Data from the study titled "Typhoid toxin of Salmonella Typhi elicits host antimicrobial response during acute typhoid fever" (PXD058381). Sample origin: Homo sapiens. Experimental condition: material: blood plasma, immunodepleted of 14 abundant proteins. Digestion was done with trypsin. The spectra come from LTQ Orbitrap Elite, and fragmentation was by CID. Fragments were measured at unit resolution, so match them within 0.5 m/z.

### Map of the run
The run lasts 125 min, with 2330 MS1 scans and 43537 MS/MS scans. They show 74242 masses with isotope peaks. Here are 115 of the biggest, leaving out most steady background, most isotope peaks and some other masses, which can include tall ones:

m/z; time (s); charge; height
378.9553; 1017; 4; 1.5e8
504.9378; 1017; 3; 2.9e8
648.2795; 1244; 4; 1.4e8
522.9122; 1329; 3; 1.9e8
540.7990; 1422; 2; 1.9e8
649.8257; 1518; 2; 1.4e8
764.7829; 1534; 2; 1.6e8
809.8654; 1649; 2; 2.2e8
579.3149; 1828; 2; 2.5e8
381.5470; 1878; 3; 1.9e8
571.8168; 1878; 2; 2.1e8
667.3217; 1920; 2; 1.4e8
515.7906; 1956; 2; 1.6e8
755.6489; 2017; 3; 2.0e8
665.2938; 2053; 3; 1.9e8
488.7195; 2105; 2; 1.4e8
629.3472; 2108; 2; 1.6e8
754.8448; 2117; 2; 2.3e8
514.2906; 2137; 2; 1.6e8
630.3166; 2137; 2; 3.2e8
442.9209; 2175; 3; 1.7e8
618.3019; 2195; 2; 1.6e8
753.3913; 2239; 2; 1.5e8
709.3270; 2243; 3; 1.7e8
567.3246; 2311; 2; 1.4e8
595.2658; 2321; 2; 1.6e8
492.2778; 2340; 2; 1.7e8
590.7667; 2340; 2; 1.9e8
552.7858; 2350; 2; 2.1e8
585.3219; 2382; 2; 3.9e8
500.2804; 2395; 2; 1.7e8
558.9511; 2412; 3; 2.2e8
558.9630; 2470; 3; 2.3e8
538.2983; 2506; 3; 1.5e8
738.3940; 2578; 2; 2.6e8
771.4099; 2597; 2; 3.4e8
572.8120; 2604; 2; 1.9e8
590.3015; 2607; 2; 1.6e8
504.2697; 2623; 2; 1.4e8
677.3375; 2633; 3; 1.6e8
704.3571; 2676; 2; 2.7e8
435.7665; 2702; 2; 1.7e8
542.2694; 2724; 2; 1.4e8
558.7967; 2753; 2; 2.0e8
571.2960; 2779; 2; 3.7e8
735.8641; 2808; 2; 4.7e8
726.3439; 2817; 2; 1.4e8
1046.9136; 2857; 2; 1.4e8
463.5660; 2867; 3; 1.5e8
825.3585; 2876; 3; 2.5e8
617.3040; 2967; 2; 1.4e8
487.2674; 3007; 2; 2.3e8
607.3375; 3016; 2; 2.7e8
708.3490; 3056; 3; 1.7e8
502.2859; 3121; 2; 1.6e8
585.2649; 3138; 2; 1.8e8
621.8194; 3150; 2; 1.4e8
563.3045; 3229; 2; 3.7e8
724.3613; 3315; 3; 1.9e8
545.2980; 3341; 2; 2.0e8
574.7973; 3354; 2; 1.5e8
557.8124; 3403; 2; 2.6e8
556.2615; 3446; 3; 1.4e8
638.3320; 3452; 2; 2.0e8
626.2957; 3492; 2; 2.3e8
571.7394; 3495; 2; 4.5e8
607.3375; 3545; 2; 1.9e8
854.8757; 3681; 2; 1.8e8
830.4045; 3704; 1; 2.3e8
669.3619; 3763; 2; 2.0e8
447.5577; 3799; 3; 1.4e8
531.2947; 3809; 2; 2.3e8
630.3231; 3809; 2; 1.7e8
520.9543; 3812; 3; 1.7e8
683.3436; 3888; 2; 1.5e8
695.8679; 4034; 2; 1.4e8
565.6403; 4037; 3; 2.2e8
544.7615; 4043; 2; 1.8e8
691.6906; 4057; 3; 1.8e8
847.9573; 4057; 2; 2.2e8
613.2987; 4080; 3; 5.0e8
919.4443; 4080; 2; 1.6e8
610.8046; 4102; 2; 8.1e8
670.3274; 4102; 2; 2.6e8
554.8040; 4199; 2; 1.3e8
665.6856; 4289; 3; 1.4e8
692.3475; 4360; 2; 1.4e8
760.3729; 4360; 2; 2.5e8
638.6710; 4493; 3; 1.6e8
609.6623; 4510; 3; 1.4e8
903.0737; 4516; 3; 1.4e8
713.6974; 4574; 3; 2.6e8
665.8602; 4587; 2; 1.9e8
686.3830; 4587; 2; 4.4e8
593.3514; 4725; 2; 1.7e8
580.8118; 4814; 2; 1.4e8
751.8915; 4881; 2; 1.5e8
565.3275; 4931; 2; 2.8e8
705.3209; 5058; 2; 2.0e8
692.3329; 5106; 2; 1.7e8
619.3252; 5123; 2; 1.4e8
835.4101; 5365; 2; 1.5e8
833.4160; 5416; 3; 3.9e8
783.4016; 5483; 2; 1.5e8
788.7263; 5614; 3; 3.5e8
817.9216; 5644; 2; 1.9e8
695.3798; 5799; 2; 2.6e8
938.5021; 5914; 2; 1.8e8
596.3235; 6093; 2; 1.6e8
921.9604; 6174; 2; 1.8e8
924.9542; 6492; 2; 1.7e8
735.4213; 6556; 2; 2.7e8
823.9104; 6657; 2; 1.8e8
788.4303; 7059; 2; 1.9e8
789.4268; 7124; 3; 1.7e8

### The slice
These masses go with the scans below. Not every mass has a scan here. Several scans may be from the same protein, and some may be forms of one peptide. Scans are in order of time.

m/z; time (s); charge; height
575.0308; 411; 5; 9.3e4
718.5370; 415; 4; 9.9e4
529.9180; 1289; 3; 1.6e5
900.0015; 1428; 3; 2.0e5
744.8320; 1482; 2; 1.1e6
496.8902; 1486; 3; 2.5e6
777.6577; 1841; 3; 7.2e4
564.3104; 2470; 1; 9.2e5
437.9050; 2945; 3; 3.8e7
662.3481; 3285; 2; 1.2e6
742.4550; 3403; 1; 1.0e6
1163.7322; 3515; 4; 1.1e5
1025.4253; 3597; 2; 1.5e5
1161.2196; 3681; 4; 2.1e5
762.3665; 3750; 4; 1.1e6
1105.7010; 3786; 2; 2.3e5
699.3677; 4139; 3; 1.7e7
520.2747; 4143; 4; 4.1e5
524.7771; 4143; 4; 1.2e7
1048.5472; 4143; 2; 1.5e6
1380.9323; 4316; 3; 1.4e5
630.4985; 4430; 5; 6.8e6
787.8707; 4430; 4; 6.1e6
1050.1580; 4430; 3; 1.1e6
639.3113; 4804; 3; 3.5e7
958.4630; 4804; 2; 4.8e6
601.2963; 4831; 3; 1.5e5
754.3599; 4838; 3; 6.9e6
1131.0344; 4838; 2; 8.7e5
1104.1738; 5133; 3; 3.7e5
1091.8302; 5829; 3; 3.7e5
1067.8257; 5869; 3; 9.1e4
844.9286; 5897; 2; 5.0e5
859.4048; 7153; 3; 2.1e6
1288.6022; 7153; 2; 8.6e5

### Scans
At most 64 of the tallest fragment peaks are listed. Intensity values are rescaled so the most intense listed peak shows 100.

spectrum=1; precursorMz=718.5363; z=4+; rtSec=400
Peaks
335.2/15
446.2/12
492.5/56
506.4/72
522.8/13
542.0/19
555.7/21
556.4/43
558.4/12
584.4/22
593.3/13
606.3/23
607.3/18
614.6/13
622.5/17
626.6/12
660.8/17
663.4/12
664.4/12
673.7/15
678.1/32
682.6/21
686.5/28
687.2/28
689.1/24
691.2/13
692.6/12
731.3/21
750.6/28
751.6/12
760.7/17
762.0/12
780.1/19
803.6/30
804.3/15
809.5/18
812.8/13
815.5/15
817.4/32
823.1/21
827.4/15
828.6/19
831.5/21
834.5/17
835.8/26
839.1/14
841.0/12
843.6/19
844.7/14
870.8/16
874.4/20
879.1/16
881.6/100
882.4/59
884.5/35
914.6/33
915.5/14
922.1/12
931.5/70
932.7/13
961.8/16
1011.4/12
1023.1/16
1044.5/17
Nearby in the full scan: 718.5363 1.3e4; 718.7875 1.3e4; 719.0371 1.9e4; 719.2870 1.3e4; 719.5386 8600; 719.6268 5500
Ion assignments:
y2 +C[Carbamidomethyl]R: 335.2
y4 +EE: 593.3
y6 +PH: 827.4
y7 +G: 884.5
y8 +C[Carbamidomethyl]: 1044.5
y11²⁺ +GAA: 622.5
y15²⁺: 881.6
b4: 606.3
b5 +G: 663.4
b7 +PG: 817.4
b8 +G: 874.4
b9 +H: 1011.4
b9²⁺: 506.4
b12²⁺ +VTC[Carbamidomethyl]: 686.5
b15²⁺ +QEG: 843.6
b16²⁺ +A: 879.1
b17²⁺ +A: 914.6
b19²⁺ +C[Carbamidomethyl]G: 1023.1
b3 or y3-H2O: 446.2
y6-H2O or y22³⁺: 809.5
Peptide: RC[Carbamidomethyl]EC[Carbamidomethyl]GPGGHVTC[Carbamidomethyl]QEGAAC[Carbamidomethyl]GPHEEC[Carbamidomethyl]R
Confidence: 0.99
Alternatives: none
From: IgGFc-binding protein (FCGBP, Q9Y6R7)

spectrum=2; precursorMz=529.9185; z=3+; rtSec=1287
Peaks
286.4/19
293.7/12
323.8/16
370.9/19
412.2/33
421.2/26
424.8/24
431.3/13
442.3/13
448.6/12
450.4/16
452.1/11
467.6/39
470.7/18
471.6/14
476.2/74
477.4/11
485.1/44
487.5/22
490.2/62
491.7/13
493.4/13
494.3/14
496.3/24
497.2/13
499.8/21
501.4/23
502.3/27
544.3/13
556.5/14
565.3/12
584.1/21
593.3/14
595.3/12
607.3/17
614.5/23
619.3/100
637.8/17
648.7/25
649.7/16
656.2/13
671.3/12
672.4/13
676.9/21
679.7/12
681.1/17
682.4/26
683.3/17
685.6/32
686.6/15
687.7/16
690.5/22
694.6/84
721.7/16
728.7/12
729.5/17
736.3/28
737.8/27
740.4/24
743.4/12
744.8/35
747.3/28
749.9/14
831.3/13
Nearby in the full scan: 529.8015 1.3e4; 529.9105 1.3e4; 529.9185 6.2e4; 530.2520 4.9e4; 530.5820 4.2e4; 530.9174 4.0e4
Ion assignments:
y4: 490.2
y5 +E: 619.3
y6 +Q: 747.3
y7²⁺ +T: 424.8
y10²⁺ +HC[Carbamidomethyl]E: 637.8
y11²⁺ +L: 694.6
y12²⁺ +T: 744.8
b6: 740.4
b6²⁺: 370.9
b7²⁺ +T: 421.2
b8²⁺ +Q: 485.1
b10²⁺ +ED: 607.3
b5-H2O: 593.3
b7-H2O²⁺: 412.2
b8-H2O²⁺: 476.2
Peptide: VTLHC[Carbamidomethyl]ETQEDSLR
Confidence: 0.99
Alternatives: none
From: Fc receptor-like protein 5 (FCRL5, Q96RD9)

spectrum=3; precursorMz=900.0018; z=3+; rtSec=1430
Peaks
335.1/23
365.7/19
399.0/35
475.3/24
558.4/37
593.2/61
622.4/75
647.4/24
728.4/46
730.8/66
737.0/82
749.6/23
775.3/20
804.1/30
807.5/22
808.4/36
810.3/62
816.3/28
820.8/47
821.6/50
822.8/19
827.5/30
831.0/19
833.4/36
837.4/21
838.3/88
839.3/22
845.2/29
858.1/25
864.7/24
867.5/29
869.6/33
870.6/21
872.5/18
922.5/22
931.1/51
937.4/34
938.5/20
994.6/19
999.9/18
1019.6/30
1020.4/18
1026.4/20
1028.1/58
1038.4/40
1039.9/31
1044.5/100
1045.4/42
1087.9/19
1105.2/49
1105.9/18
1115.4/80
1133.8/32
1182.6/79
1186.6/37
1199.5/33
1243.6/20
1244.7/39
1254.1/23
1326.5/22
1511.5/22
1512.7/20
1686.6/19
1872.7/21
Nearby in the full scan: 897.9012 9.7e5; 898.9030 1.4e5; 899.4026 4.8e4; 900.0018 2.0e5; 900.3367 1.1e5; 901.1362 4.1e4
Ion assignments: none made
Peptide: no confident match

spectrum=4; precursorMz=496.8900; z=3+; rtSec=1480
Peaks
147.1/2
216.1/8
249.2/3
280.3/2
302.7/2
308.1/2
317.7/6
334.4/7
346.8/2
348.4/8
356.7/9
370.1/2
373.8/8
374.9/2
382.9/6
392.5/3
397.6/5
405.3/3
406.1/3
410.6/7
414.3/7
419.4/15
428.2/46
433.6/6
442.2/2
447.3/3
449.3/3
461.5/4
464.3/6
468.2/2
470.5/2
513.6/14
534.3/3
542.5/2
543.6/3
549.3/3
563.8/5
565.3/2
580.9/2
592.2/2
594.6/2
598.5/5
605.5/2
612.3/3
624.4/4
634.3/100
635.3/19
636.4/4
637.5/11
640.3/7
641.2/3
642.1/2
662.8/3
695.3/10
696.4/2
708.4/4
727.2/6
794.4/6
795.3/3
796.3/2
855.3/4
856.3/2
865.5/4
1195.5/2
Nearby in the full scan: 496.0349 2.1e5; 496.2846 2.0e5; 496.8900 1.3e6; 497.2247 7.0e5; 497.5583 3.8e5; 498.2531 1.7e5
Ion assignments:
y1 +K: 147.1
y5: 634.3
y5²⁺: 317.7
y6 +C[Carbamidomethyl]: 794.4
y6²⁺: 397.6
y7 +A: 865.5
y8²⁺ +C[Carbamidomethyl]: 513.6
y9²⁺ +T: 563.8
y10²⁺ +F: 637.5
b2 +SK: 216.1
b4 +FT: 464.3
b5 +C[Carbamidomethyl]: 624.4
b6 +A: 695.3
b6²⁺: 348.4
b7 +C[Carbamidomethyl]: 855.3
b7²⁺: 428.2
b9²⁺ +PD: 534.3
b10 +Q: 1195.5
b10²⁺: 598.5
y3-NH3: 405.3
b4-NH3: 447.3
b7-H2O²⁺: 419.4
y5 isotope: 635.3
b6 isotope: 696.4
y6 isotope: 795.3
b7 isotope: 856.3
Peptide: SKFTC[Carbamidomethyl]AC[Carbamidomethyl]PDQFK
Confidence: 0.99
Alternatives: none
From: Factor VII-activating protease (HABP2, Q14520)

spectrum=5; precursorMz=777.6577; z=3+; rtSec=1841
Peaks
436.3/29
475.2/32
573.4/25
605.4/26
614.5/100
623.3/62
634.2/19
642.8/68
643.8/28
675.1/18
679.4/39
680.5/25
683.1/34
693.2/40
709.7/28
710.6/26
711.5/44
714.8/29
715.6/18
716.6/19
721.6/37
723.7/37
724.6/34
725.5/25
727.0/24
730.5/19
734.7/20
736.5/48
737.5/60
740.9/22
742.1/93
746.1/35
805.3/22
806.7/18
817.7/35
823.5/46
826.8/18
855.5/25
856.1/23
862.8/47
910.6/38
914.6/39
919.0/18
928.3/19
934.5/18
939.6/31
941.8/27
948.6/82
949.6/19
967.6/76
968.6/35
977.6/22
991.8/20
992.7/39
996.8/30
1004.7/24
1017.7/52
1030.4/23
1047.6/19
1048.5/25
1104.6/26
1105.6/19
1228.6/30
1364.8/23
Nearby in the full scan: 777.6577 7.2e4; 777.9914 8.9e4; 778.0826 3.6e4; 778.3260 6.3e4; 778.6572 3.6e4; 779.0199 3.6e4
Ion assignments:
y4: 436.3
y6 +GW: 679.4
y8 +GS: 823.5
y9 +S: 910.6
y10 +G: 967.6
y12²⁺ +PY: 614.5
y14²⁺ +YS[Dehydrated]: 730.5
y16²⁺ +SS: 817.7
y20²⁺: 996.8
b12: 1104.6
b14 +PY: 1364.8
b14²⁺: 683.1
b15²⁺ +G: 711.5
b20²⁺: 948.6
y5-NH3 or y12-H2O²⁺: 605.4
b19²⁺ or b10-NH3: 855.5
y10 isotope: 968.6
b12 isotope: 1105.6
Peptide: HGSGSGQSSSYS[Dehydrated]PYGSGSGWSSSR
Confidence: 0.10
Alternatives: HGSGSGQSS[Dehydrated]SYSPYGSGSGWSSSR, 0.10; HGSGSGQSSS[Dehydrated]YSPYGSGSGWSSSR, 0.10
The peaks do not settle the modification site.
From: Hornerin (HRNR, Q86YZ3), a common contaminant, if the peptide is right

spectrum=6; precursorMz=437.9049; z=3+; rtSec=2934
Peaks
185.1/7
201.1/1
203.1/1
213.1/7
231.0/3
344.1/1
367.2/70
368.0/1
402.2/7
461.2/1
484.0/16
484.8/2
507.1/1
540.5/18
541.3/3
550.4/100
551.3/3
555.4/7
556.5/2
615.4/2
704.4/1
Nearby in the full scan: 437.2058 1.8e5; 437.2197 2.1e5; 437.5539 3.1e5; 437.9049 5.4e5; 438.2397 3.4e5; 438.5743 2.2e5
Ion assignments: none made
Peptide: unidentified

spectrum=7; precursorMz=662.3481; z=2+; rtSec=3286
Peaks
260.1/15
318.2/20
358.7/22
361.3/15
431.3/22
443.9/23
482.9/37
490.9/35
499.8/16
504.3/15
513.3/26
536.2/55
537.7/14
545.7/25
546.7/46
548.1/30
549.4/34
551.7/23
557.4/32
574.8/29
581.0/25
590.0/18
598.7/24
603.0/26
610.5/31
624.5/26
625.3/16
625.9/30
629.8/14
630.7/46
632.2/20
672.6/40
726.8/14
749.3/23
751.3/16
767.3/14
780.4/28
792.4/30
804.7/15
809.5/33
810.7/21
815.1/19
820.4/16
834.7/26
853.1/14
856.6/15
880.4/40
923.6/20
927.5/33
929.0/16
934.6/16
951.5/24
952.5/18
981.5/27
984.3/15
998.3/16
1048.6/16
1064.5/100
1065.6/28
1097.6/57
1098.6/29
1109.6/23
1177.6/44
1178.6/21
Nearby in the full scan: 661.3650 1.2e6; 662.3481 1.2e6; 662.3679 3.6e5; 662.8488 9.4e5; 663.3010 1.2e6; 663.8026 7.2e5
Ion assignments:
y2 +IK: 260.1
y5 +IAL: 557.4
y6 +D: 672.6
y7 +H: 809.5
y8 +N: 923.6
y9²⁺ +G: 490.9
y10 +E: 1109.6
b7: 767.3
b8 +I: 880.4
b9 +A: 951.5
b10 +L: 1064.5
b11 +I: 1177.6
b7-H2O: 749.3
b9 isotope: 952.5
b10 isotope: 1065.6
Peptide: [Formyl]-VSEGNHDIALIK
Confidence: 0.85
Alternatives: none
From: Plasma kallikrein (KLKB1, P03952)

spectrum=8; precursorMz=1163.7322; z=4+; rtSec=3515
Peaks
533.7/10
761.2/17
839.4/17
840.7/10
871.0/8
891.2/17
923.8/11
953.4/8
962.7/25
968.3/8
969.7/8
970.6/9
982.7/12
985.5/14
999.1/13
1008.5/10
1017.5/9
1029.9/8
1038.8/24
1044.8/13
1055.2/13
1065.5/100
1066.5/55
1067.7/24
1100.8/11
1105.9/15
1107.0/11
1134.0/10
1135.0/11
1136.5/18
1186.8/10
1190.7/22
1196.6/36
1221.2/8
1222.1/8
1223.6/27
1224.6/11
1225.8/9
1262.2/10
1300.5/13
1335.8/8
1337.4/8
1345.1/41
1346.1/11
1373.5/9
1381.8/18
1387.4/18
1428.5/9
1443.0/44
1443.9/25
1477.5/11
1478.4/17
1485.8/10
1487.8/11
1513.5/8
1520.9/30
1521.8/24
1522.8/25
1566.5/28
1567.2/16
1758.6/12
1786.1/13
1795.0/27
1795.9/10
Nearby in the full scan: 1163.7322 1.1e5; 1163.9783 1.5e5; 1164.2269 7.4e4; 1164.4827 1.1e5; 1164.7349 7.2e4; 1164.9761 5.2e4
Ion assignments:
y7: 839.4
y8 +E: 968.3
y9 +P: 1065.5
y10 +A: 1136.5
y11 +S: 1223.6
y14 +PSL: 1520.9
y18²⁺: 982.7
y37³⁺: 1428.5
b17²⁺: 1055.2
b18²⁺ +C[Carbamidomethyl]: 1135.0
b20²⁺ +GD: 1221.2
b24²⁺: 1443.0
b26²⁺ +SC[Carbamidomethyl]: 1566.5
b26³⁺: 1044.8
b30²⁺: 1758.6
b31³⁺ +A: 1196.6
b22-H2O²⁺: 1335.8
y20²⁺ or b28³⁺: 1105.9
y9 isotope: 1066.5
y11 isotope: 1224.6
y14 isotope: 1521.8
Peptide: RPDFC[Carbamidomethyl]PLQC[Carbamidomethyl]PAHSHYELC[Carbamidomethyl]GDSC[Carbamidomethyl]PVSC[Carbamidomethyl]PSLSAPEGC[Carbamidomethyl]ESAC[Carbamidomethyl]R via the M+1 peak
Confidence: 0.15
Alternatives: RPDFC[Carbamidomethyl]PLQ[Deamidated]C[Carbamidomethyl]PAHSHYELC[Carbamidomethyl]GDSC[Carbamidomethyl]PVSC[Carbamidomethyl]PSLSAPEGC[Carbamidomethyl]ESAC[Carbamidomethyl]R, 0.10; R[Deamidated]PDFC[Carbamidomethyl]PLQC[Carbamidomethyl]PAHSHYELC[Carbamidomethyl]GDSC[Carbamidomethyl]PVSC[Carbamidomethyl]PSLSAPEGC[Carbamidomethyl]ESAC[Carbamidomethyl]R, 0.10
From: IgGFc-binding protein (FCGBP, Q9Y6R7), if the peptide is right

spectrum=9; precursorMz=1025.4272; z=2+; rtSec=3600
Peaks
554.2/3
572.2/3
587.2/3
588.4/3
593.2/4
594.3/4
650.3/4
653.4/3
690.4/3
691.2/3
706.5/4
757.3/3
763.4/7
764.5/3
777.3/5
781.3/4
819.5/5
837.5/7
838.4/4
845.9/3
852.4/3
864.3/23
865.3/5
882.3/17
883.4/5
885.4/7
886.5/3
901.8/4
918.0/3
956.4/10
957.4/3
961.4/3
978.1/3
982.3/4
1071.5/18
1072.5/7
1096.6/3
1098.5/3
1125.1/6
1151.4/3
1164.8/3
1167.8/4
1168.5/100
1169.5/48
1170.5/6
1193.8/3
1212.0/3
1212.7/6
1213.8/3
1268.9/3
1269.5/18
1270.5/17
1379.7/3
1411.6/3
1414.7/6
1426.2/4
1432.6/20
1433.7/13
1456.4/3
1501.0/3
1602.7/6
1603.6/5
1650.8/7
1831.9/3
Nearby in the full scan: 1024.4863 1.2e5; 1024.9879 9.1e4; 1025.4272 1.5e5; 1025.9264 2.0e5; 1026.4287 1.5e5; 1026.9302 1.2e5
Ion assignments:
y4: 594.3
y5 +Y: 757.3
y6 +Q: 885.4
y7 +A: 956.4
y8 +N[Deamidated]: 1071.5
y9 +P: 1168.5
y10 +T: 1269.5
y11 +Y: 1432.6
b8: 781.3
b9 +T: 882.3
y9-NH3: 1151.4
y11-H2O: 1414.7
b8-H2O: 763.4
b9-H2O: 864.3
b10-H2O: 961.4
b8-H2O isotope: 764.5
b9-H2O isotope: 865.3
b9 isotope: 883.4
y6 isotope: 886.5
y7 isotope: 957.4
y8 isotope: 1072.5
y9 isotope: 1169.5
y10 isotope: 1270.5
y11 isotope: 1433.7
Peptide: GGDVASMYTPN[Deamidated]AQYC[Carbamidomethyl]QMR
Confidence: 0.70
Alternatives: GGDVASMYTPNAQ[Deamidated]YC[Carbamidomethyl]QMR, 0.25
The peaks do not settle the modification site.
From: Plasma kallikrein (KLKB1, P03952)

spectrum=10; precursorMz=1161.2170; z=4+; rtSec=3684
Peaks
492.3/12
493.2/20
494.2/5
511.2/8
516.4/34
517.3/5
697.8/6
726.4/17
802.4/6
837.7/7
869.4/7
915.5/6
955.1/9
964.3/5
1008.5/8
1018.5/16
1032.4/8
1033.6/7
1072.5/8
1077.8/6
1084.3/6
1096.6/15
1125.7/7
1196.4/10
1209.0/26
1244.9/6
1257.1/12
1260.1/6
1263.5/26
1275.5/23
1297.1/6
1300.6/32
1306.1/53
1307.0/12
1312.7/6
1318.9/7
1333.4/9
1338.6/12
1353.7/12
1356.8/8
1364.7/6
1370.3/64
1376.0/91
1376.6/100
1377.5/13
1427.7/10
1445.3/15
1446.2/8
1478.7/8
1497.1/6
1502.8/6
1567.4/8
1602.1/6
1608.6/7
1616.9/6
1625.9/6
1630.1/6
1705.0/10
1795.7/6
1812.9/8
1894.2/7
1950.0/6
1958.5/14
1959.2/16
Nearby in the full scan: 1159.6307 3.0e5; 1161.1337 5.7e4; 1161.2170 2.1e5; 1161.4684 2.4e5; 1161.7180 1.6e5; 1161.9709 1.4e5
Ion assignments:
y5: 516.4
y7 +PI: 726.4
y9 +YE: 1018.5
y19²⁺: 1096.6
b22²⁺: 1275.5
b23²⁺ +R: 1353.7
b29²⁺: 1705.0
b31²⁺ +SQ: 1812.9
b31³⁺: 1209.0
b32²⁺ +Y: 1894.2
b32³⁺: 1263.5
b33²⁺ +E: 1959.2
b33³⁺: 1306.1
b34³⁺ +P: 1338.6
b37³⁺ +IPG: 1427.7
b4-H2O: 492.3
b35-H2O³⁺: 1370.3
y12-NH3 or b35³⁺: 1376.6
y5 isotope: 517.3
Peptide: HLVC[Carbamidomethyl]N[Deamidated]GDQDC[Carbamidomethyl]LDGSDEDDC[Carbamidomethyl]EDVRAIDEDC[Carbamidomethyl]SQYEPIPGSQK
Confidence: 0.20
Alternatives: HLVC[Carbamidomethyl]NGDQDC[Carbamidomethyl]LDGSDEDDC[Carbamidomethyl]EDVRAIDEDC[Carbamidomethyl]SQ[Deamidated]YEPIPGSQK, 0.15
The peaks do not settle the modification site.
From: Complement component C8 alpha chain (C8A, P07357), if the peptide is right

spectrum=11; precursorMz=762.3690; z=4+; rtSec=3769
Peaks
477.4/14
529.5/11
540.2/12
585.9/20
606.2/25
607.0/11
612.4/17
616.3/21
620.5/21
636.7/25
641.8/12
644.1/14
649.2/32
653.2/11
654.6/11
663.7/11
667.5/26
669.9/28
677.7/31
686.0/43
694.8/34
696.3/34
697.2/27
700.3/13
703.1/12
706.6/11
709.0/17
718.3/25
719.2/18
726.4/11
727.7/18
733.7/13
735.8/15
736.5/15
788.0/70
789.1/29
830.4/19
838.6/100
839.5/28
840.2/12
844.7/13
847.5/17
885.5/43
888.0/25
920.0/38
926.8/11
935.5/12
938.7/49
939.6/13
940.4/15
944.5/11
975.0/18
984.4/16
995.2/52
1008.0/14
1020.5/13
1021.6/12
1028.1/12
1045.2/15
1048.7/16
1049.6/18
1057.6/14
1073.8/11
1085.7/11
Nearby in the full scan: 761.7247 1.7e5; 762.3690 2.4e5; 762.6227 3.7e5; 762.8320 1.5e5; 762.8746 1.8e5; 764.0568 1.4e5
Ion assignments:
y6: 847.5
y10²⁺: 694.8
y12²⁺ +GE: 788.0
y13²⁺ +T: 838.6
y14²⁺ +V: 888.0
y15²⁺ +T: 938.7
y16²⁺ +L: 995.2
b9: 1057.6
b12²⁺ +LTV: 686.0
b13²⁺ +T: 736.5
b10²⁺ or b16³⁺: 585.9
Peptide: YKAEEHTVVLTVTGEPC[Carbamidomethyl]HFPFQYHR via the M+1 peak
Confidence: 0.40
Alternatives: none
From: Coagulation factor XII (F12, P00748), if the peptide is right

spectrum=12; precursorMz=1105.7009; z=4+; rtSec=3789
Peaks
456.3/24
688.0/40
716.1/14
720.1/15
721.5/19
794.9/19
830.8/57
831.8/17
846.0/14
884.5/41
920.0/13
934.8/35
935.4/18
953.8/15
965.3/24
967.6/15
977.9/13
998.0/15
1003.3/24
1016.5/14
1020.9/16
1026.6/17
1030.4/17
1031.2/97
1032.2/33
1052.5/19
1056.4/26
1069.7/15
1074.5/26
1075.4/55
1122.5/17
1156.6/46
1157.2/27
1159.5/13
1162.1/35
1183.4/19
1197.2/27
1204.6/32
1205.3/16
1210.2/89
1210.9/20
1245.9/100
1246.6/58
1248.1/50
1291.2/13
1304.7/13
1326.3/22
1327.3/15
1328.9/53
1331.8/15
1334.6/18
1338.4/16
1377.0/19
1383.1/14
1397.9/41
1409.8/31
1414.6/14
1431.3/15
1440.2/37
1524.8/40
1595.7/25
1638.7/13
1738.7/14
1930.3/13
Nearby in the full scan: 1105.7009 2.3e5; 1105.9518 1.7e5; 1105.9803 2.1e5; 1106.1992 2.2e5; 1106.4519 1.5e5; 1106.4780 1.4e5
Ion assignments:
y18²⁺: 1031.2
y19³⁺ +T: 721.5
y21²⁺ +AC[Carbamidomethyl]: 1197.2
y22²⁺ +P: 1245.9
y22³⁺: 830.8
y23³⁺ +C[Carbamidomethyl]: 884.5
y24²⁺ +N: 1383.1
y27³⁺ +C[Carbamidomethyl]QN: 1056.4
y28³⁺ +G: 1075.4
y30³⁺ +ED: 1156.6
y31³⁺ +C[Carbamidomethyl]: 1210.2
y36³⁺: 1397.9
b33³⁺: 1291.2
b14-NH3: 1638.7
Peptide: LDDGDYLC[Carbamidomethyl]EDGC[Carbamidomethyl]QNNC[Carbamidomethyl]PAC[Carbamidomethyl]TPGQAQHYEGDRLC[Carbamidomethyl]GMLTK via the M+1 peak
Confidence: 0.30
Alternatives: LDDGDYLC[Carbamidomethyl]EDGC[Carbamidomethyl]QNNC[Carbamidomethyl]PAC[Carbamidomethyl]TPGQ[Deamidated]AQHYEGDRLC[Carbamidomethyl]GMLTK, 0.20; LDDGDYLC[Carbamidomethyl]EDGC[Carbamidomethyl]QNNC[Carbamidomethyl]PAC[Carbamidomethyl]TPGQAQ[Deamidated]HYEGDRLC[Carbamidomethyl]GMLTK, 0.20; LDDGDYLC[Carbamidomethyl]EDGC[Carbamidomethyl]QNN[Deamidated]C[Carbamidomethyl]PAC[Carbamidomethyl]TPGQAQHYEGDRLC[Carbamidomethyl]GMLTK, 0.05
From: IgGFc-binding protein (FCGBP, Q9Y6R7), if the peptide is right

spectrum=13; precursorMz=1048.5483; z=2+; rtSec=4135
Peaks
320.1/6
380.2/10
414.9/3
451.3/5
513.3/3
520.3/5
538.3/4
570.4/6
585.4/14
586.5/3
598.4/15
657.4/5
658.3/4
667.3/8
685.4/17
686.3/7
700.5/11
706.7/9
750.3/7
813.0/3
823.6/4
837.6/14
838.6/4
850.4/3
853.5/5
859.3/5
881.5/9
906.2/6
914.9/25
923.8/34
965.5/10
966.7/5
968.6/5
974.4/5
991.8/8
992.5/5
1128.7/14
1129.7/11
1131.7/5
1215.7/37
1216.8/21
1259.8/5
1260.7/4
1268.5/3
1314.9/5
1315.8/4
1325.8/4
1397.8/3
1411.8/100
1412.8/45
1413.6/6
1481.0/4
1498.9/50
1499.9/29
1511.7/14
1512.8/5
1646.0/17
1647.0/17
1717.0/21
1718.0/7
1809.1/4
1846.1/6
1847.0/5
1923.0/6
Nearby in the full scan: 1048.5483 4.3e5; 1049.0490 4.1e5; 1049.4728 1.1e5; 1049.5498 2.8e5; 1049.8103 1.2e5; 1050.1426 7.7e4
Ion assignments:
y5: 585.4
y6 +D: 700.5
y7 +H: 837.6
y8 +Q: 965.5
y9 +Y: 1128.7
y10 +S: 1215.7
y11 +V: 1314.9
y12 +P: 1411.8
y12²⁺: 706.7
y13 +S: 1498.9
y14 +F: 1646.0
y14²⁺: 823.6
y15 +A: 1717.0
y16 +E: 1846.1
y16²⁺: 923.8
b3 +LHE: 380.2
b4 +A: 451.3
b5 +F: 598.4
b6 +S: 685.4
b8 +PV: 881.5
b9 +S: 968.6
b10 +Y: 1131.7
b11 +Q: 1259.8
b13 +HD: 1511.7
b14²⁺ +L: 813.0
b16 +AL: 1809.1
y13-H2O: 1481.0
b6-H2O: 667.3
a5: 570.4
a6: 657.4
a8: 853.5
y5 isotope: 586.5
b6 isotope: 686.3
y7 isotope: 838.6
y8 isotope: 966.7
y9 isotope: 1129.7
y10 isotope: 1216.8
b11 isotope: 1260.7
y11 isotope: 1315.8
y12 isotope: 1412.8
y13 isotope: 1499.9
b13 isotope: 1512.8
y14 isotope: 1647.0
y15 isotope: 1718.0
y16 isotope: 1847.0
Peptide: LHEAFSPVSYQHDLALLR
Confidence: 0.99
Alternatives: none
From: Coagulation factor XII (F12, P00748)

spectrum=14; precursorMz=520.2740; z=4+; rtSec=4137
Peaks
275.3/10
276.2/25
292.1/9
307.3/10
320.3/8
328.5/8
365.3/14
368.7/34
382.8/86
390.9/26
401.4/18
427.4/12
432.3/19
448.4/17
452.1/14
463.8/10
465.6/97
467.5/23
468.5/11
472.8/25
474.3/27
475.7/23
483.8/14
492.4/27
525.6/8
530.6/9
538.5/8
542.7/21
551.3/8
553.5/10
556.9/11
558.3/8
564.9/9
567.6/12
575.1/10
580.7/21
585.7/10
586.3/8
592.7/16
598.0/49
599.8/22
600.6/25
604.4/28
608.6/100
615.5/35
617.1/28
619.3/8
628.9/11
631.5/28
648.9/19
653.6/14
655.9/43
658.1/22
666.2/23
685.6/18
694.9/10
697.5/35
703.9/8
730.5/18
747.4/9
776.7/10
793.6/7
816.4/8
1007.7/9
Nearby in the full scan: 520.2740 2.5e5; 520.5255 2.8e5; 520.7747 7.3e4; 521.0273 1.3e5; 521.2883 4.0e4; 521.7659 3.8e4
Ion assignments: none made
Peptide: not identified

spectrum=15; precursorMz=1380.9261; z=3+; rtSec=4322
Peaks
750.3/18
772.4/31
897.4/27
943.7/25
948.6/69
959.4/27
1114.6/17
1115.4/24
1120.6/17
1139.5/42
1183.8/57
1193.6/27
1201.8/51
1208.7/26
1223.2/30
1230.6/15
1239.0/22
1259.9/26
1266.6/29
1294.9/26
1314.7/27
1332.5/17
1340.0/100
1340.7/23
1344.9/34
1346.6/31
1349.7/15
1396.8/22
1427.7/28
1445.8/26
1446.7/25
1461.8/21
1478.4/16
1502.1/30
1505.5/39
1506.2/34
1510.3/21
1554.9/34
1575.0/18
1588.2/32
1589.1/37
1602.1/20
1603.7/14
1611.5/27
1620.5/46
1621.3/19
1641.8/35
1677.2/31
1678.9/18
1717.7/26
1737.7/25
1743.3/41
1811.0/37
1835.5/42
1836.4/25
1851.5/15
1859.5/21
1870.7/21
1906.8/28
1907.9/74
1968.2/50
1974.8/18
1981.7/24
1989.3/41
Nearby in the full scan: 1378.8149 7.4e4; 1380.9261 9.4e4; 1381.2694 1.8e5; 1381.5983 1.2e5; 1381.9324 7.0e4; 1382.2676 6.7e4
Ion assignments:
y9: 948.6
y11 +GD: 1120.6
y17: 1811.0
y18 +P: 1907.9
y21²⁺ +LQK: 1139.5
y25²⁺: 1340.0
y26²⁺ +I: 1396.8
y28²⁺ +SM: 1505.5
y31²⁺ +IDD: 1677.2
b11: 1349.7
b9-NH3: 1114.6
b12-NH3: 1445.8
b12-NH3 isotope: 1446.7
Peptide: QLYDHMIDDSMIC[Carbamidomethyl]AGNLQKPGQDTC[Carbamidomethyl]Q[Deamidated]GDSGGPLTC[Carbamidomethyl]EK
Confidence: 0.35
Alternatives: QLYDHMIDDSMIC[Carbamidomethyl]AGN[Deamidated]LQKPGQDTC[Carbamidomethyl]QGDSGGPLTC[Carbamidomethyl]EK, 0.25; QLYDHMIDDSMIC[Carbamidomethyl]AGNLQKPGQ[Deamidated]DTC[Carbamidomethyl]QGDSGGPLTC[Carbamidomethyl]EK, 0.15; QLYDHMIDDSMIC[Carbamidomethyl]AGNLQ[Deamidated]KPGQDTC[Carbamidomethyl]QGDSGGPLTC[Carbamidomethyl]EK, 0.10
The peaks do not settle the modification site.
From: Factor VII-activating protease (HABP2, Q14520)

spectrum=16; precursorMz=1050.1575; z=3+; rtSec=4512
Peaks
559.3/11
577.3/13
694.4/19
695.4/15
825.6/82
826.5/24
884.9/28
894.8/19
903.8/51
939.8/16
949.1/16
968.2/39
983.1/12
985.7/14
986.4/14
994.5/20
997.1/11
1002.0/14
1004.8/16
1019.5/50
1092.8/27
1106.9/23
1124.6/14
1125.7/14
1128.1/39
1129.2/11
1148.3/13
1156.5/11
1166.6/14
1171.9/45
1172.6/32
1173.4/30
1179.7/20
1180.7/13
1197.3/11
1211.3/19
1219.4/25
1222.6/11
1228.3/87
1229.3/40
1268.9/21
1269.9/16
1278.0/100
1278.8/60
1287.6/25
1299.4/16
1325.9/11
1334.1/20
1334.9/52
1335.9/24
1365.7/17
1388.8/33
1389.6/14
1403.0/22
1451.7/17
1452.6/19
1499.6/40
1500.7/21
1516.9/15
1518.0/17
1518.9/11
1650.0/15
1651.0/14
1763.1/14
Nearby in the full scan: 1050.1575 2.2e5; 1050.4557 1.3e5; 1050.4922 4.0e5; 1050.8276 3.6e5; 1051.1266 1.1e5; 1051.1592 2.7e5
Ion assignments:
y9: 1124.6
y10 +Y: 1287.6
y11 +T: 1388.8
y13 +GA: 1516.9
y15²⁺ +NH: 884.9
y17²⁺ +SD: 985.7
y19²⁺ +LT: 1092.8
y20²⁺ +A: 1128.1
y21²⁺ +S: 1171.9
y22²⁺ +L: 1228.3
y23²⁺ +V: 1278.0
y24²⁺ +L: 1334.1
y25²⁺ +H: 1403.0
y26²⁺ +P: 1451.7
y26³⁺: 968.2
y27³⁺ +S: 997.1
b6: 694.4
b11: 1179.7
y13-NH3: 1499.6
b5-H2O: 577.3
b22-H2O²⁺: 1156.5
b11 isotope: 1180.7
y11 isotope: 1389.6
y13-NH3 isotope: 1500.7
y13 isotope: 1518.0
Peptide: C[Carbamidomethyl]SPHLVLSALTSDNHGATYAFSGTHYWR
Confidence: 0.99
Alternatives: none
From: Hemopexin (HPX, P02790)

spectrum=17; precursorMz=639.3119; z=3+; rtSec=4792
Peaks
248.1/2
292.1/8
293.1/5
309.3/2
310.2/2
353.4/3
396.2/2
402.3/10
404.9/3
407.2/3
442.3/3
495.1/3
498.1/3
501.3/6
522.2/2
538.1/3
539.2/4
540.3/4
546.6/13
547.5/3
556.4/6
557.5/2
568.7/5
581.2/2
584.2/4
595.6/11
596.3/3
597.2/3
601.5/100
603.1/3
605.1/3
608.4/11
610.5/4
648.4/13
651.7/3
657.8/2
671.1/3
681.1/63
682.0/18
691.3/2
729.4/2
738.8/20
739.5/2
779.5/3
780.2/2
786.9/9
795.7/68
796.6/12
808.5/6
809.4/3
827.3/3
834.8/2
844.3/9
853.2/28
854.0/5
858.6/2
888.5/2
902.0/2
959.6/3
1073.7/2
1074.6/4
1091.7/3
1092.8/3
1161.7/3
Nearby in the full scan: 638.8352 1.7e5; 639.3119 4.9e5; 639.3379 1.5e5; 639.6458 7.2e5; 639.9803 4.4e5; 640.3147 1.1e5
Ion assignments:
y3 +LNR: 402.3
y5 +FV: 648.4
y6 +C[Carbamidomethyl]: 808.5
y8 +PW: 1091.7
y8²⁺: 546.6
y10²⁺ +IR: 681.1
y11²⁺ +D: 738.8
y12²⁺ +N: 795.7
y13²⁺ +D: 853.2
y14³⁺ +P: 601.5
b5: 556.4
y8-NH3: 1074.6
b5-NH3: 539.2
y12-H2O²⁺ or y12-NH3²⁺: 786.9
y13-H2O²⁺ or y13-NH3²⁺: 844.3
b5 isotope: 557.5
y6 isotope: 809.4
Peptide: NPDNDIRPWC[Carbamidomethyl]FVLNR
Confidence: 0.99
Alternatives: none
From: Coagulation factor XII (F12, P00748)

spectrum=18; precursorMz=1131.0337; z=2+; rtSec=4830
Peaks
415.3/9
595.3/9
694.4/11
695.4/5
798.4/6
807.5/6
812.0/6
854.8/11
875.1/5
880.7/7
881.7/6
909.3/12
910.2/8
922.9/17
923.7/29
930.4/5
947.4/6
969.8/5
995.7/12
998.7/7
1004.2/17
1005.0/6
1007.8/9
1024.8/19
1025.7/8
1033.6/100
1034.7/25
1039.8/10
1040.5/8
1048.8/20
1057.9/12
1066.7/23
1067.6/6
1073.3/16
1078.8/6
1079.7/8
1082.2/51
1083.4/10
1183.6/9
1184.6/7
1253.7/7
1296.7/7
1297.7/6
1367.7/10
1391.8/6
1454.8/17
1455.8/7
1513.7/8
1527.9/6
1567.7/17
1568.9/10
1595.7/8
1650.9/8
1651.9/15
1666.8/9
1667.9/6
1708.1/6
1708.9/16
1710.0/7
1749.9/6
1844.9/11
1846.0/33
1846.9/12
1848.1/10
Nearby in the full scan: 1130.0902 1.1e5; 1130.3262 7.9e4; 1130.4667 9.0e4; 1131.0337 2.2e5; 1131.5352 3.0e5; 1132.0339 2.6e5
Ion assignments:
y8: 880.7
y9 +D: 995.7
y10 +S: 1082.2
y11 +T: 1183.6
y12 +L: 1296.7
y13 +A: 1367.7
y14 +S: 1454.8
y15 +L: 1567.7
y16 +V: 1666.8
y19²⁺ +PHL: 1007.8
b5: 595.3
b6 +V: 694.4
b7 +L: 807.5
b10 +SAL: 1078.8
b20²⁺: 1048.8
y19-H2O²⁺: 998.7
b9-H2O: 947.4
b18-NH3: 1844.9
b6 isotope: 695.4
y10 isotope: 1083.4
y11 isotope: 1184.6
y12 isotope: 1297.7
y14 isotope: 1455.8
y15 isotope: 1568.9
y16 isotope: 1667.9
Peptide: C[Carbamidomethyl]SPHLVLSALTSDNHGATYAF
Confidence: 0.99
Alternatives: none
From: Hemopexin (HPX, P02790)

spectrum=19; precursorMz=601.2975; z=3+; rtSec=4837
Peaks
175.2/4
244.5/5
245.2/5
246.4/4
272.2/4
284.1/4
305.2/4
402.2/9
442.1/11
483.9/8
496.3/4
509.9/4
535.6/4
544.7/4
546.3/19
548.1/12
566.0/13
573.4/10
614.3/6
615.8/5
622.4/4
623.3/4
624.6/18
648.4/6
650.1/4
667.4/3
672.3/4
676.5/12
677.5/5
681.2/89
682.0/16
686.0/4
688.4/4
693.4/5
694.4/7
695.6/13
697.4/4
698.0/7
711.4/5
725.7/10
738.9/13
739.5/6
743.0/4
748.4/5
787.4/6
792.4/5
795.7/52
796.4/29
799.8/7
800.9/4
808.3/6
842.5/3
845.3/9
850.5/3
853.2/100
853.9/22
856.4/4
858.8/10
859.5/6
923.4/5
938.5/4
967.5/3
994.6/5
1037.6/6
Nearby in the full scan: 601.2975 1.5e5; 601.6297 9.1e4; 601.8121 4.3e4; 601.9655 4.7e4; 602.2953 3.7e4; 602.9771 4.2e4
Against scan 17, the neutral mass is about 114.04 Da lighter. Recurring here: scan 17's y3, y5, y8²⁺, y10²⁺, y11²⁺, y12²⁺ and y13²⁺. Moved by the same mass: scan 17's b5 to 442.1 (b4 here).
Ion assignments:
y1 +R: 175.2
y3 +LN: 402.2
y5 +FV: 648.4
y8²⁺ +PWC[Carbamidomethyl]: 546.3
y9²⁺ +R: 624.6
y10²⁺ +I: 681.2
y11²⁺ +D: 738.9
y12²⁺ +N: 795.7
y13²⁺ +D: 853.2
b4: 442.1
b6 +IR: 711.4
b6-H2O: 693.4
Peptide: PDNDIRPWC[Carbamidomethyl]FVLNR
Confidence: 0.99
Alternatives: none
From: Coagulation factor XII (F12, P00748)

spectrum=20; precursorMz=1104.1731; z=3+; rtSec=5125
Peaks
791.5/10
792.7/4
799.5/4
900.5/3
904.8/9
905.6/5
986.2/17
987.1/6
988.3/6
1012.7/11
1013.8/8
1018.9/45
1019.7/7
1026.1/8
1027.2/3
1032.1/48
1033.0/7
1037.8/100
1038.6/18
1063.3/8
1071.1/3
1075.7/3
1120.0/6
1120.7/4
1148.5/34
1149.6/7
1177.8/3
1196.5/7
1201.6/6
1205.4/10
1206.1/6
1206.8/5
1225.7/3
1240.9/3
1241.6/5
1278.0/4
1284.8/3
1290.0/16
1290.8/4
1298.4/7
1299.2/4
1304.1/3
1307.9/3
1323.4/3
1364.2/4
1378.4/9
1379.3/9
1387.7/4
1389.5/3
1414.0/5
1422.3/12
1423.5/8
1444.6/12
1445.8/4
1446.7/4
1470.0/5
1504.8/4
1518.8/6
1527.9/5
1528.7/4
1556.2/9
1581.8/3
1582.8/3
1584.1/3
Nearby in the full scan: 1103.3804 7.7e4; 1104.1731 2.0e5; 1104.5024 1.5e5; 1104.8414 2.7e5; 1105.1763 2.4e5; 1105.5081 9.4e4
Ion assignments:
y8: 1063.3
y11 +PNL: 1387.7
y12 +G: 1444.6
y13 +H: 1581.8
y13²⁺: 791.5
y15²⁺ +LI: 904.8
y16²⁺ +Y: 986.2
y18²⁺ +GL: 1071.1
y20²⁺ +GP: 1148.5
y21²⁺ +N: 1205.4
y24²⁺ +C[Carbamidomethyl]SA: 1364.2
b29²⁺: 1582.8
y12 isotope: 1445.8
Peptide: [Formyl]-SLGPNSC[Carbamidomethyl]SANGPGLYLIHGPNLYC[Carbamidomethyl]YSDVEK
Confidence: 0.75
Alternatives: SLGPNSC[Carbamidomethyl]S[Formyl]ANGPGLYLIHGPNLYC[Carbamidomethyl]YSDVEK, 0.05
The peaks do not settle the modification site.
From: Hemopexin (HPX, P02790), if the peptide is right

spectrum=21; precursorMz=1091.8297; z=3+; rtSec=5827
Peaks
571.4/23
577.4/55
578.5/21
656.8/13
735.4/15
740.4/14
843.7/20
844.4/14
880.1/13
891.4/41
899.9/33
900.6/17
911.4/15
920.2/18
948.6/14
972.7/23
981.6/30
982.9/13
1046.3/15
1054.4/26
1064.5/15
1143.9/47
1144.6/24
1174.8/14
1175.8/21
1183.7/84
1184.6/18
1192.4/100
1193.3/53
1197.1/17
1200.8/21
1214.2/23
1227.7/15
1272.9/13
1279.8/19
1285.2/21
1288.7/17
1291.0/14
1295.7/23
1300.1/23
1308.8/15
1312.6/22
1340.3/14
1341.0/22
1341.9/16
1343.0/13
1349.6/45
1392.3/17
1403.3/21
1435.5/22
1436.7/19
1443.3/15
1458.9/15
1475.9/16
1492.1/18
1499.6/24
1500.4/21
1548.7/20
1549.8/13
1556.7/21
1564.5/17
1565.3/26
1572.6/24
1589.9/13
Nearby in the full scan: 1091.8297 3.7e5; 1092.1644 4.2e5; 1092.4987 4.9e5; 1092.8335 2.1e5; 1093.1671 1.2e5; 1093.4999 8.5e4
Ion assignments:
y5: 577.4
y6 +Y: 740.4
y7 +C[Trioxidation]: 891.4
y8 +Y: 1054.4
y12: 1435.5
y13 +H: 1572.6
y15²⁺ +LI: 899.9
y16²⁺ +Y: 981.6
y20²⁺: 1143.9
y21²⁺ +N: 1200.8
y23²⁺ +SA: 1279.8
y25²⁺ +SC[Carbamidomethyl]: 1403.3
b14: 1312.6
b18²⁺: 920.2
b19²⁺ +G: 948.6
b23²⁺: 1192.4
b29²⁺: 1564.5
b25-H2O²⁺: 1340.3
y5 isotope: 578.5
y12 isotope: 1436.7
Peptide: SLGPNSC[Carbamidomethyl]SANGPGLYLIHGPNLYC[Trioxidation]YSDVEK
Confidence: 0.90
Alternatives: none
From: Hemopexin (HPX, P02790)

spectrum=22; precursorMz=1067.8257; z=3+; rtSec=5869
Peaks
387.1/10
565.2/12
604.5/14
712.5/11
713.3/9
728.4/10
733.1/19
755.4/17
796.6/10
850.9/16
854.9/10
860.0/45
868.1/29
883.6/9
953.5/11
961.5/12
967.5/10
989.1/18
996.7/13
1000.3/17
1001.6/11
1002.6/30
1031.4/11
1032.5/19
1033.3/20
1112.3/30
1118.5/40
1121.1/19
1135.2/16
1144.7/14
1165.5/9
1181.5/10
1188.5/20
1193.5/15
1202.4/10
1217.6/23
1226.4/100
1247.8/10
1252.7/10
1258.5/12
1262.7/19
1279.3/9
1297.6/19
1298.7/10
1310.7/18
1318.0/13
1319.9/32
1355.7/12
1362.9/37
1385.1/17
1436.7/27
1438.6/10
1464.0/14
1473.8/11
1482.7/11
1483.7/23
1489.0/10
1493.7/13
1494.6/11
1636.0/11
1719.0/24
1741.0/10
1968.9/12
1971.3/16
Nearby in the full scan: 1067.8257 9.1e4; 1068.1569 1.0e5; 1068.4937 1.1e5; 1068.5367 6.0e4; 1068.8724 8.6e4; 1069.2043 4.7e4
Ion assignments:
y8: 967.5
y10 +VD: 1181.5
y11 +A: 1252.7
y13 +PS: 1436.7
y14 +G: 1493.7
y16²⁺ +PQ: 860.0
y20²⁺: 1121.1
y22²⁺ +PI: 1226.4
y24²⁺ +SW: 1362.9
b5: 565.2
b8 +WPI: 961.5
b9 +A: 1032.5
b11 +HQ: 1297.6
b12 +W: 1483.7
b14²⁺ +PQ: 854.9
b15²⁺ +G: 883.6
b20²⁺: 1118.5
b23²⁺ +AAF: 1262.7
b26²⁺ +SWE: 1464.0
y20-H2O²⁺: 1112.3
b21-H2O²⁺: 1144.7
b11 isotope: 1298.7
y14 isotope: 1494.6
Peptide: D[Dehydrated]GWHSWPIAHQWPQGPSAVDAAFSWEEK
Confidence: 0.35
Alternatives: none
From: Hemopexin (HPX, P02790), if the peptide is right

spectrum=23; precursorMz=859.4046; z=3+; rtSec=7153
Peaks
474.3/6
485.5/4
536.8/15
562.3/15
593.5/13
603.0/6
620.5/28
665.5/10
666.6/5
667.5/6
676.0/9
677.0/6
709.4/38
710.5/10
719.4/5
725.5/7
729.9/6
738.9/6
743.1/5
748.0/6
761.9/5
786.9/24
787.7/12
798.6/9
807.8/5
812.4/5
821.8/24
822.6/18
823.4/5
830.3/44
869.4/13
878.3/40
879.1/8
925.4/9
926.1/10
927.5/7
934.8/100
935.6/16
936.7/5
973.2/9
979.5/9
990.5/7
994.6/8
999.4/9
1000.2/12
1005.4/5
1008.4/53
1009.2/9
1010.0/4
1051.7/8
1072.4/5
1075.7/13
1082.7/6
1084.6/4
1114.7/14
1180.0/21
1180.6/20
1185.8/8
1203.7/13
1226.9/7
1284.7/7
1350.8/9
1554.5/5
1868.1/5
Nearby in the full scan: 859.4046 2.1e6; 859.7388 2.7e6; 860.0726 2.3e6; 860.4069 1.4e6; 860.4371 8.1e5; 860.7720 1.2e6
Ion assignments:
y5: 562.3
y6 +F: 709.4
y8 +LL: 935.6
y9 +F: 1082.7
y11 +SG: 1226.9
b5: 485.5
b12: 1203.7
b13 +F: 1350.8
b13²⁺: 676.0
b14²⁺ +S: 719.4
b15²⁺ +G: 748.0
b16²⁺ +F: 821.8
b17²⁺ +L: 878.3
b18 +L: 1868.1
b18²⁺: 934.8
b19²⁺ +F: 1008.4
b22²⁺ +PDM: 1180.0
b12-H2O: 1185.8
b12-H2O²⁺: 593.5
b15-H2O²⁺: 738.9
b19-H2O²⁺: 999.4
y6 isotope: 710.5
y8 isotope: 936.7
Peptide: NSLLGM[Oxidation]EGANSIFSGFLLFPDMEA
Confidence: 0.90
Alternatives: none
From: Complement C1q subcomponent subunit B (C1QB, P02746)

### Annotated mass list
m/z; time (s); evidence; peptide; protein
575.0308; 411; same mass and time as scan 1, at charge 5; RC[Carbamidomethyl]EC[Carbamidomethyl]GPGGHVTC[Carbamidomethyl]QEGAAC[Carbamidomethyl]GPHEEC[Carbamidomethyl]R; FCGBP
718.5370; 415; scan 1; RC[Carbamidomethyl]EC[Carbamidomethyl]GPGGHVTC[Carbamidomethyl]QEGAAC[Carbamidomethyl]GPHEEC[Carbamidomethyl]R; FCGBP
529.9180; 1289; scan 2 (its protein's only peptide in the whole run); VTLHC[Carbamidomethyl]ETQEDSLR; FCRL5 (rests on one peptide)
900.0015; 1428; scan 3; not assigned; -
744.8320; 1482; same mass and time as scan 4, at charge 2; SKFTC[Carbamidomethyl]AC[Carbamidomethyl]PDQFK; HABP2
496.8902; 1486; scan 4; SKFTC[Carbamidomethyl]AC[Carbamidomethyl]PDQFK; HABP2
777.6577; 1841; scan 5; HGSGSGQSSSYS[Dehydrated]PYGSGSGWSSSR (only a guess); HRNR, a contaminant, if the peptide is right
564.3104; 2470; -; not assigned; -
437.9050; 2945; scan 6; not assigned; -
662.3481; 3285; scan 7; [Formyl]-VSEGNHDIALIK; KLKB1
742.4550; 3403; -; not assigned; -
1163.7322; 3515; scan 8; RPDFC[Carbamidomethyl]PLQC[Carbamidomethyl]PAHSHYELC[Carbamidomethyl]GDSC[Carbamidomethyl]PVSC[Carbamidomethyl]PSLSAPEGC[Carbamidomethyl]ESAC[Carbamidomethyl]R via the M+1 peak (only a guess); FCGBP, if the peptide is right
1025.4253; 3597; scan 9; GGDVASMYTPN[Deamidated]AQYC[Carbamidomethyl]QMR (site uncertain); KLKB1
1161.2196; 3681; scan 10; HLVC[Carbamidomethyl]N[Deamidated]GDQDC[Carbamidomethyl]LDGSDEDDC[Carbamidomethyl]EDVRAIDEDC[Carbamidomethyl]SQYEPIPGSQK (only a guess); C8A, if the peptide is right
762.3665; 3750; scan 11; YKAEEHTVVLTVTGEPC[Carbamidomethyl]HFPFQYHR via the M+1 peak (only a guess); F12, if the peptide is right
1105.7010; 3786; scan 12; LDDGDYLC[Carbamidomethyl]EDGC[Carbamidomethyl]QNNC[Carbamidomethyl]PAC[Carbamidomethyl]TPGQAQHYEGDRLC[Carbamidomethyl]GMLTK via the M+1 peak (only a guess); FCGBP, if the peptide is right
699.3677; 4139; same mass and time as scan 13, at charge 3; LHEAFSPVSYQHDLALLR; F12
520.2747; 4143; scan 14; not assigned; -
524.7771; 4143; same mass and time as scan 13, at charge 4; LHEAFSPVSYQHDLALLR; F12
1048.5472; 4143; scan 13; LHEAFSPVSYQHDLALLR; F12
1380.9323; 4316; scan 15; QLYDHMIDDSMIC[Carbamidomethyl]AGNLQKPGQDTC[Carbamidomethyl]Q[Deamidated]GDSGGPLTC[Carbamidomethyl]EK (site uncertain); HABP2
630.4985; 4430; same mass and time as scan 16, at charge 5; C[Carbamidomethyl]SPHLVLSALTSDNHGATYAFSGTHYWR; HPX
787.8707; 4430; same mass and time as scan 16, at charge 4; C[Carbamidomethyl]SPHLVLSALTSDNHGATYAFSGTHYWR; HPX
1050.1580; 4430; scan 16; C[Carbamidomethyl]SPHLVLSALTSDNHGATYAFSGTHYWR; HPX
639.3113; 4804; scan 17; NPDNDIRPWC[Carbamidomethyl]FVLNR; F12
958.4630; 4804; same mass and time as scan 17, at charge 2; NPDNDIRPWC[Carbamidomethyl]FVLNR; F12
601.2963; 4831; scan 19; PDNDIRPWC[Carbamidomethyl]FVLNR; F12
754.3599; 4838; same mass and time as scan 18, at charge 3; C[Carbamidomethyl]SPHLVLSALTSDNHGATYAF; HPX
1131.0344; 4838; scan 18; C[Carbamidomethyl]SPHLVLSALTSDNHGATYAF; HPX
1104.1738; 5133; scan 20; [Formyl]-SLGPNSC[Carbamidomethyl]SANGPGLYLIHGPNLYC[Carbamidomethyl]YSDVEK (uncertain); HPX, if the peptide is right
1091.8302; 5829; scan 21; SLGPNSC[Carbamidomethyl]SANGPGLYLIHGPNLYC[Trioxidation]YSDVEK; HPX
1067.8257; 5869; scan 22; D[Dehydrated]GWHSWPIAHQWPQGPSAVDAAFSWEEK (only a guess); HPX, if the peptide is right
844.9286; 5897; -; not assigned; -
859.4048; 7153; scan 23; NSLLGM[Oxidation]EGANSIFSGFLLFPDMEA; C1QB
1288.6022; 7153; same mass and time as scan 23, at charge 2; NSLLGM[Oxidation]EGANSIFSGFLLFPDMEA; C1QB

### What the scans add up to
- Scans 4 and 15: 2 peptides of Factor VII-activating protease (HABP2, Q14520). These scans cover residues 172-183 and 481-517 of its 560 residues.
- Scans 7 and 9: 2 peptides of Plasma kallikrein (KLKB1, P03952). These scans cover residues 33-50 and 477-488 of its 638 residues.
- Scans 13, 17 and 19: 3 peptides of Coagulation factor XII (F12, P00748). These scans cover residues 268-282 and 449-466 of its 615 residues. Scan 11 may belong here too.
- Scans 16, 18 and 21: 3 peptides of Hemopexin (HPX, P02790). These scans cover residues 257-284 and 412-441 of its 462 residues. Scans 20 and 22 may belong here too.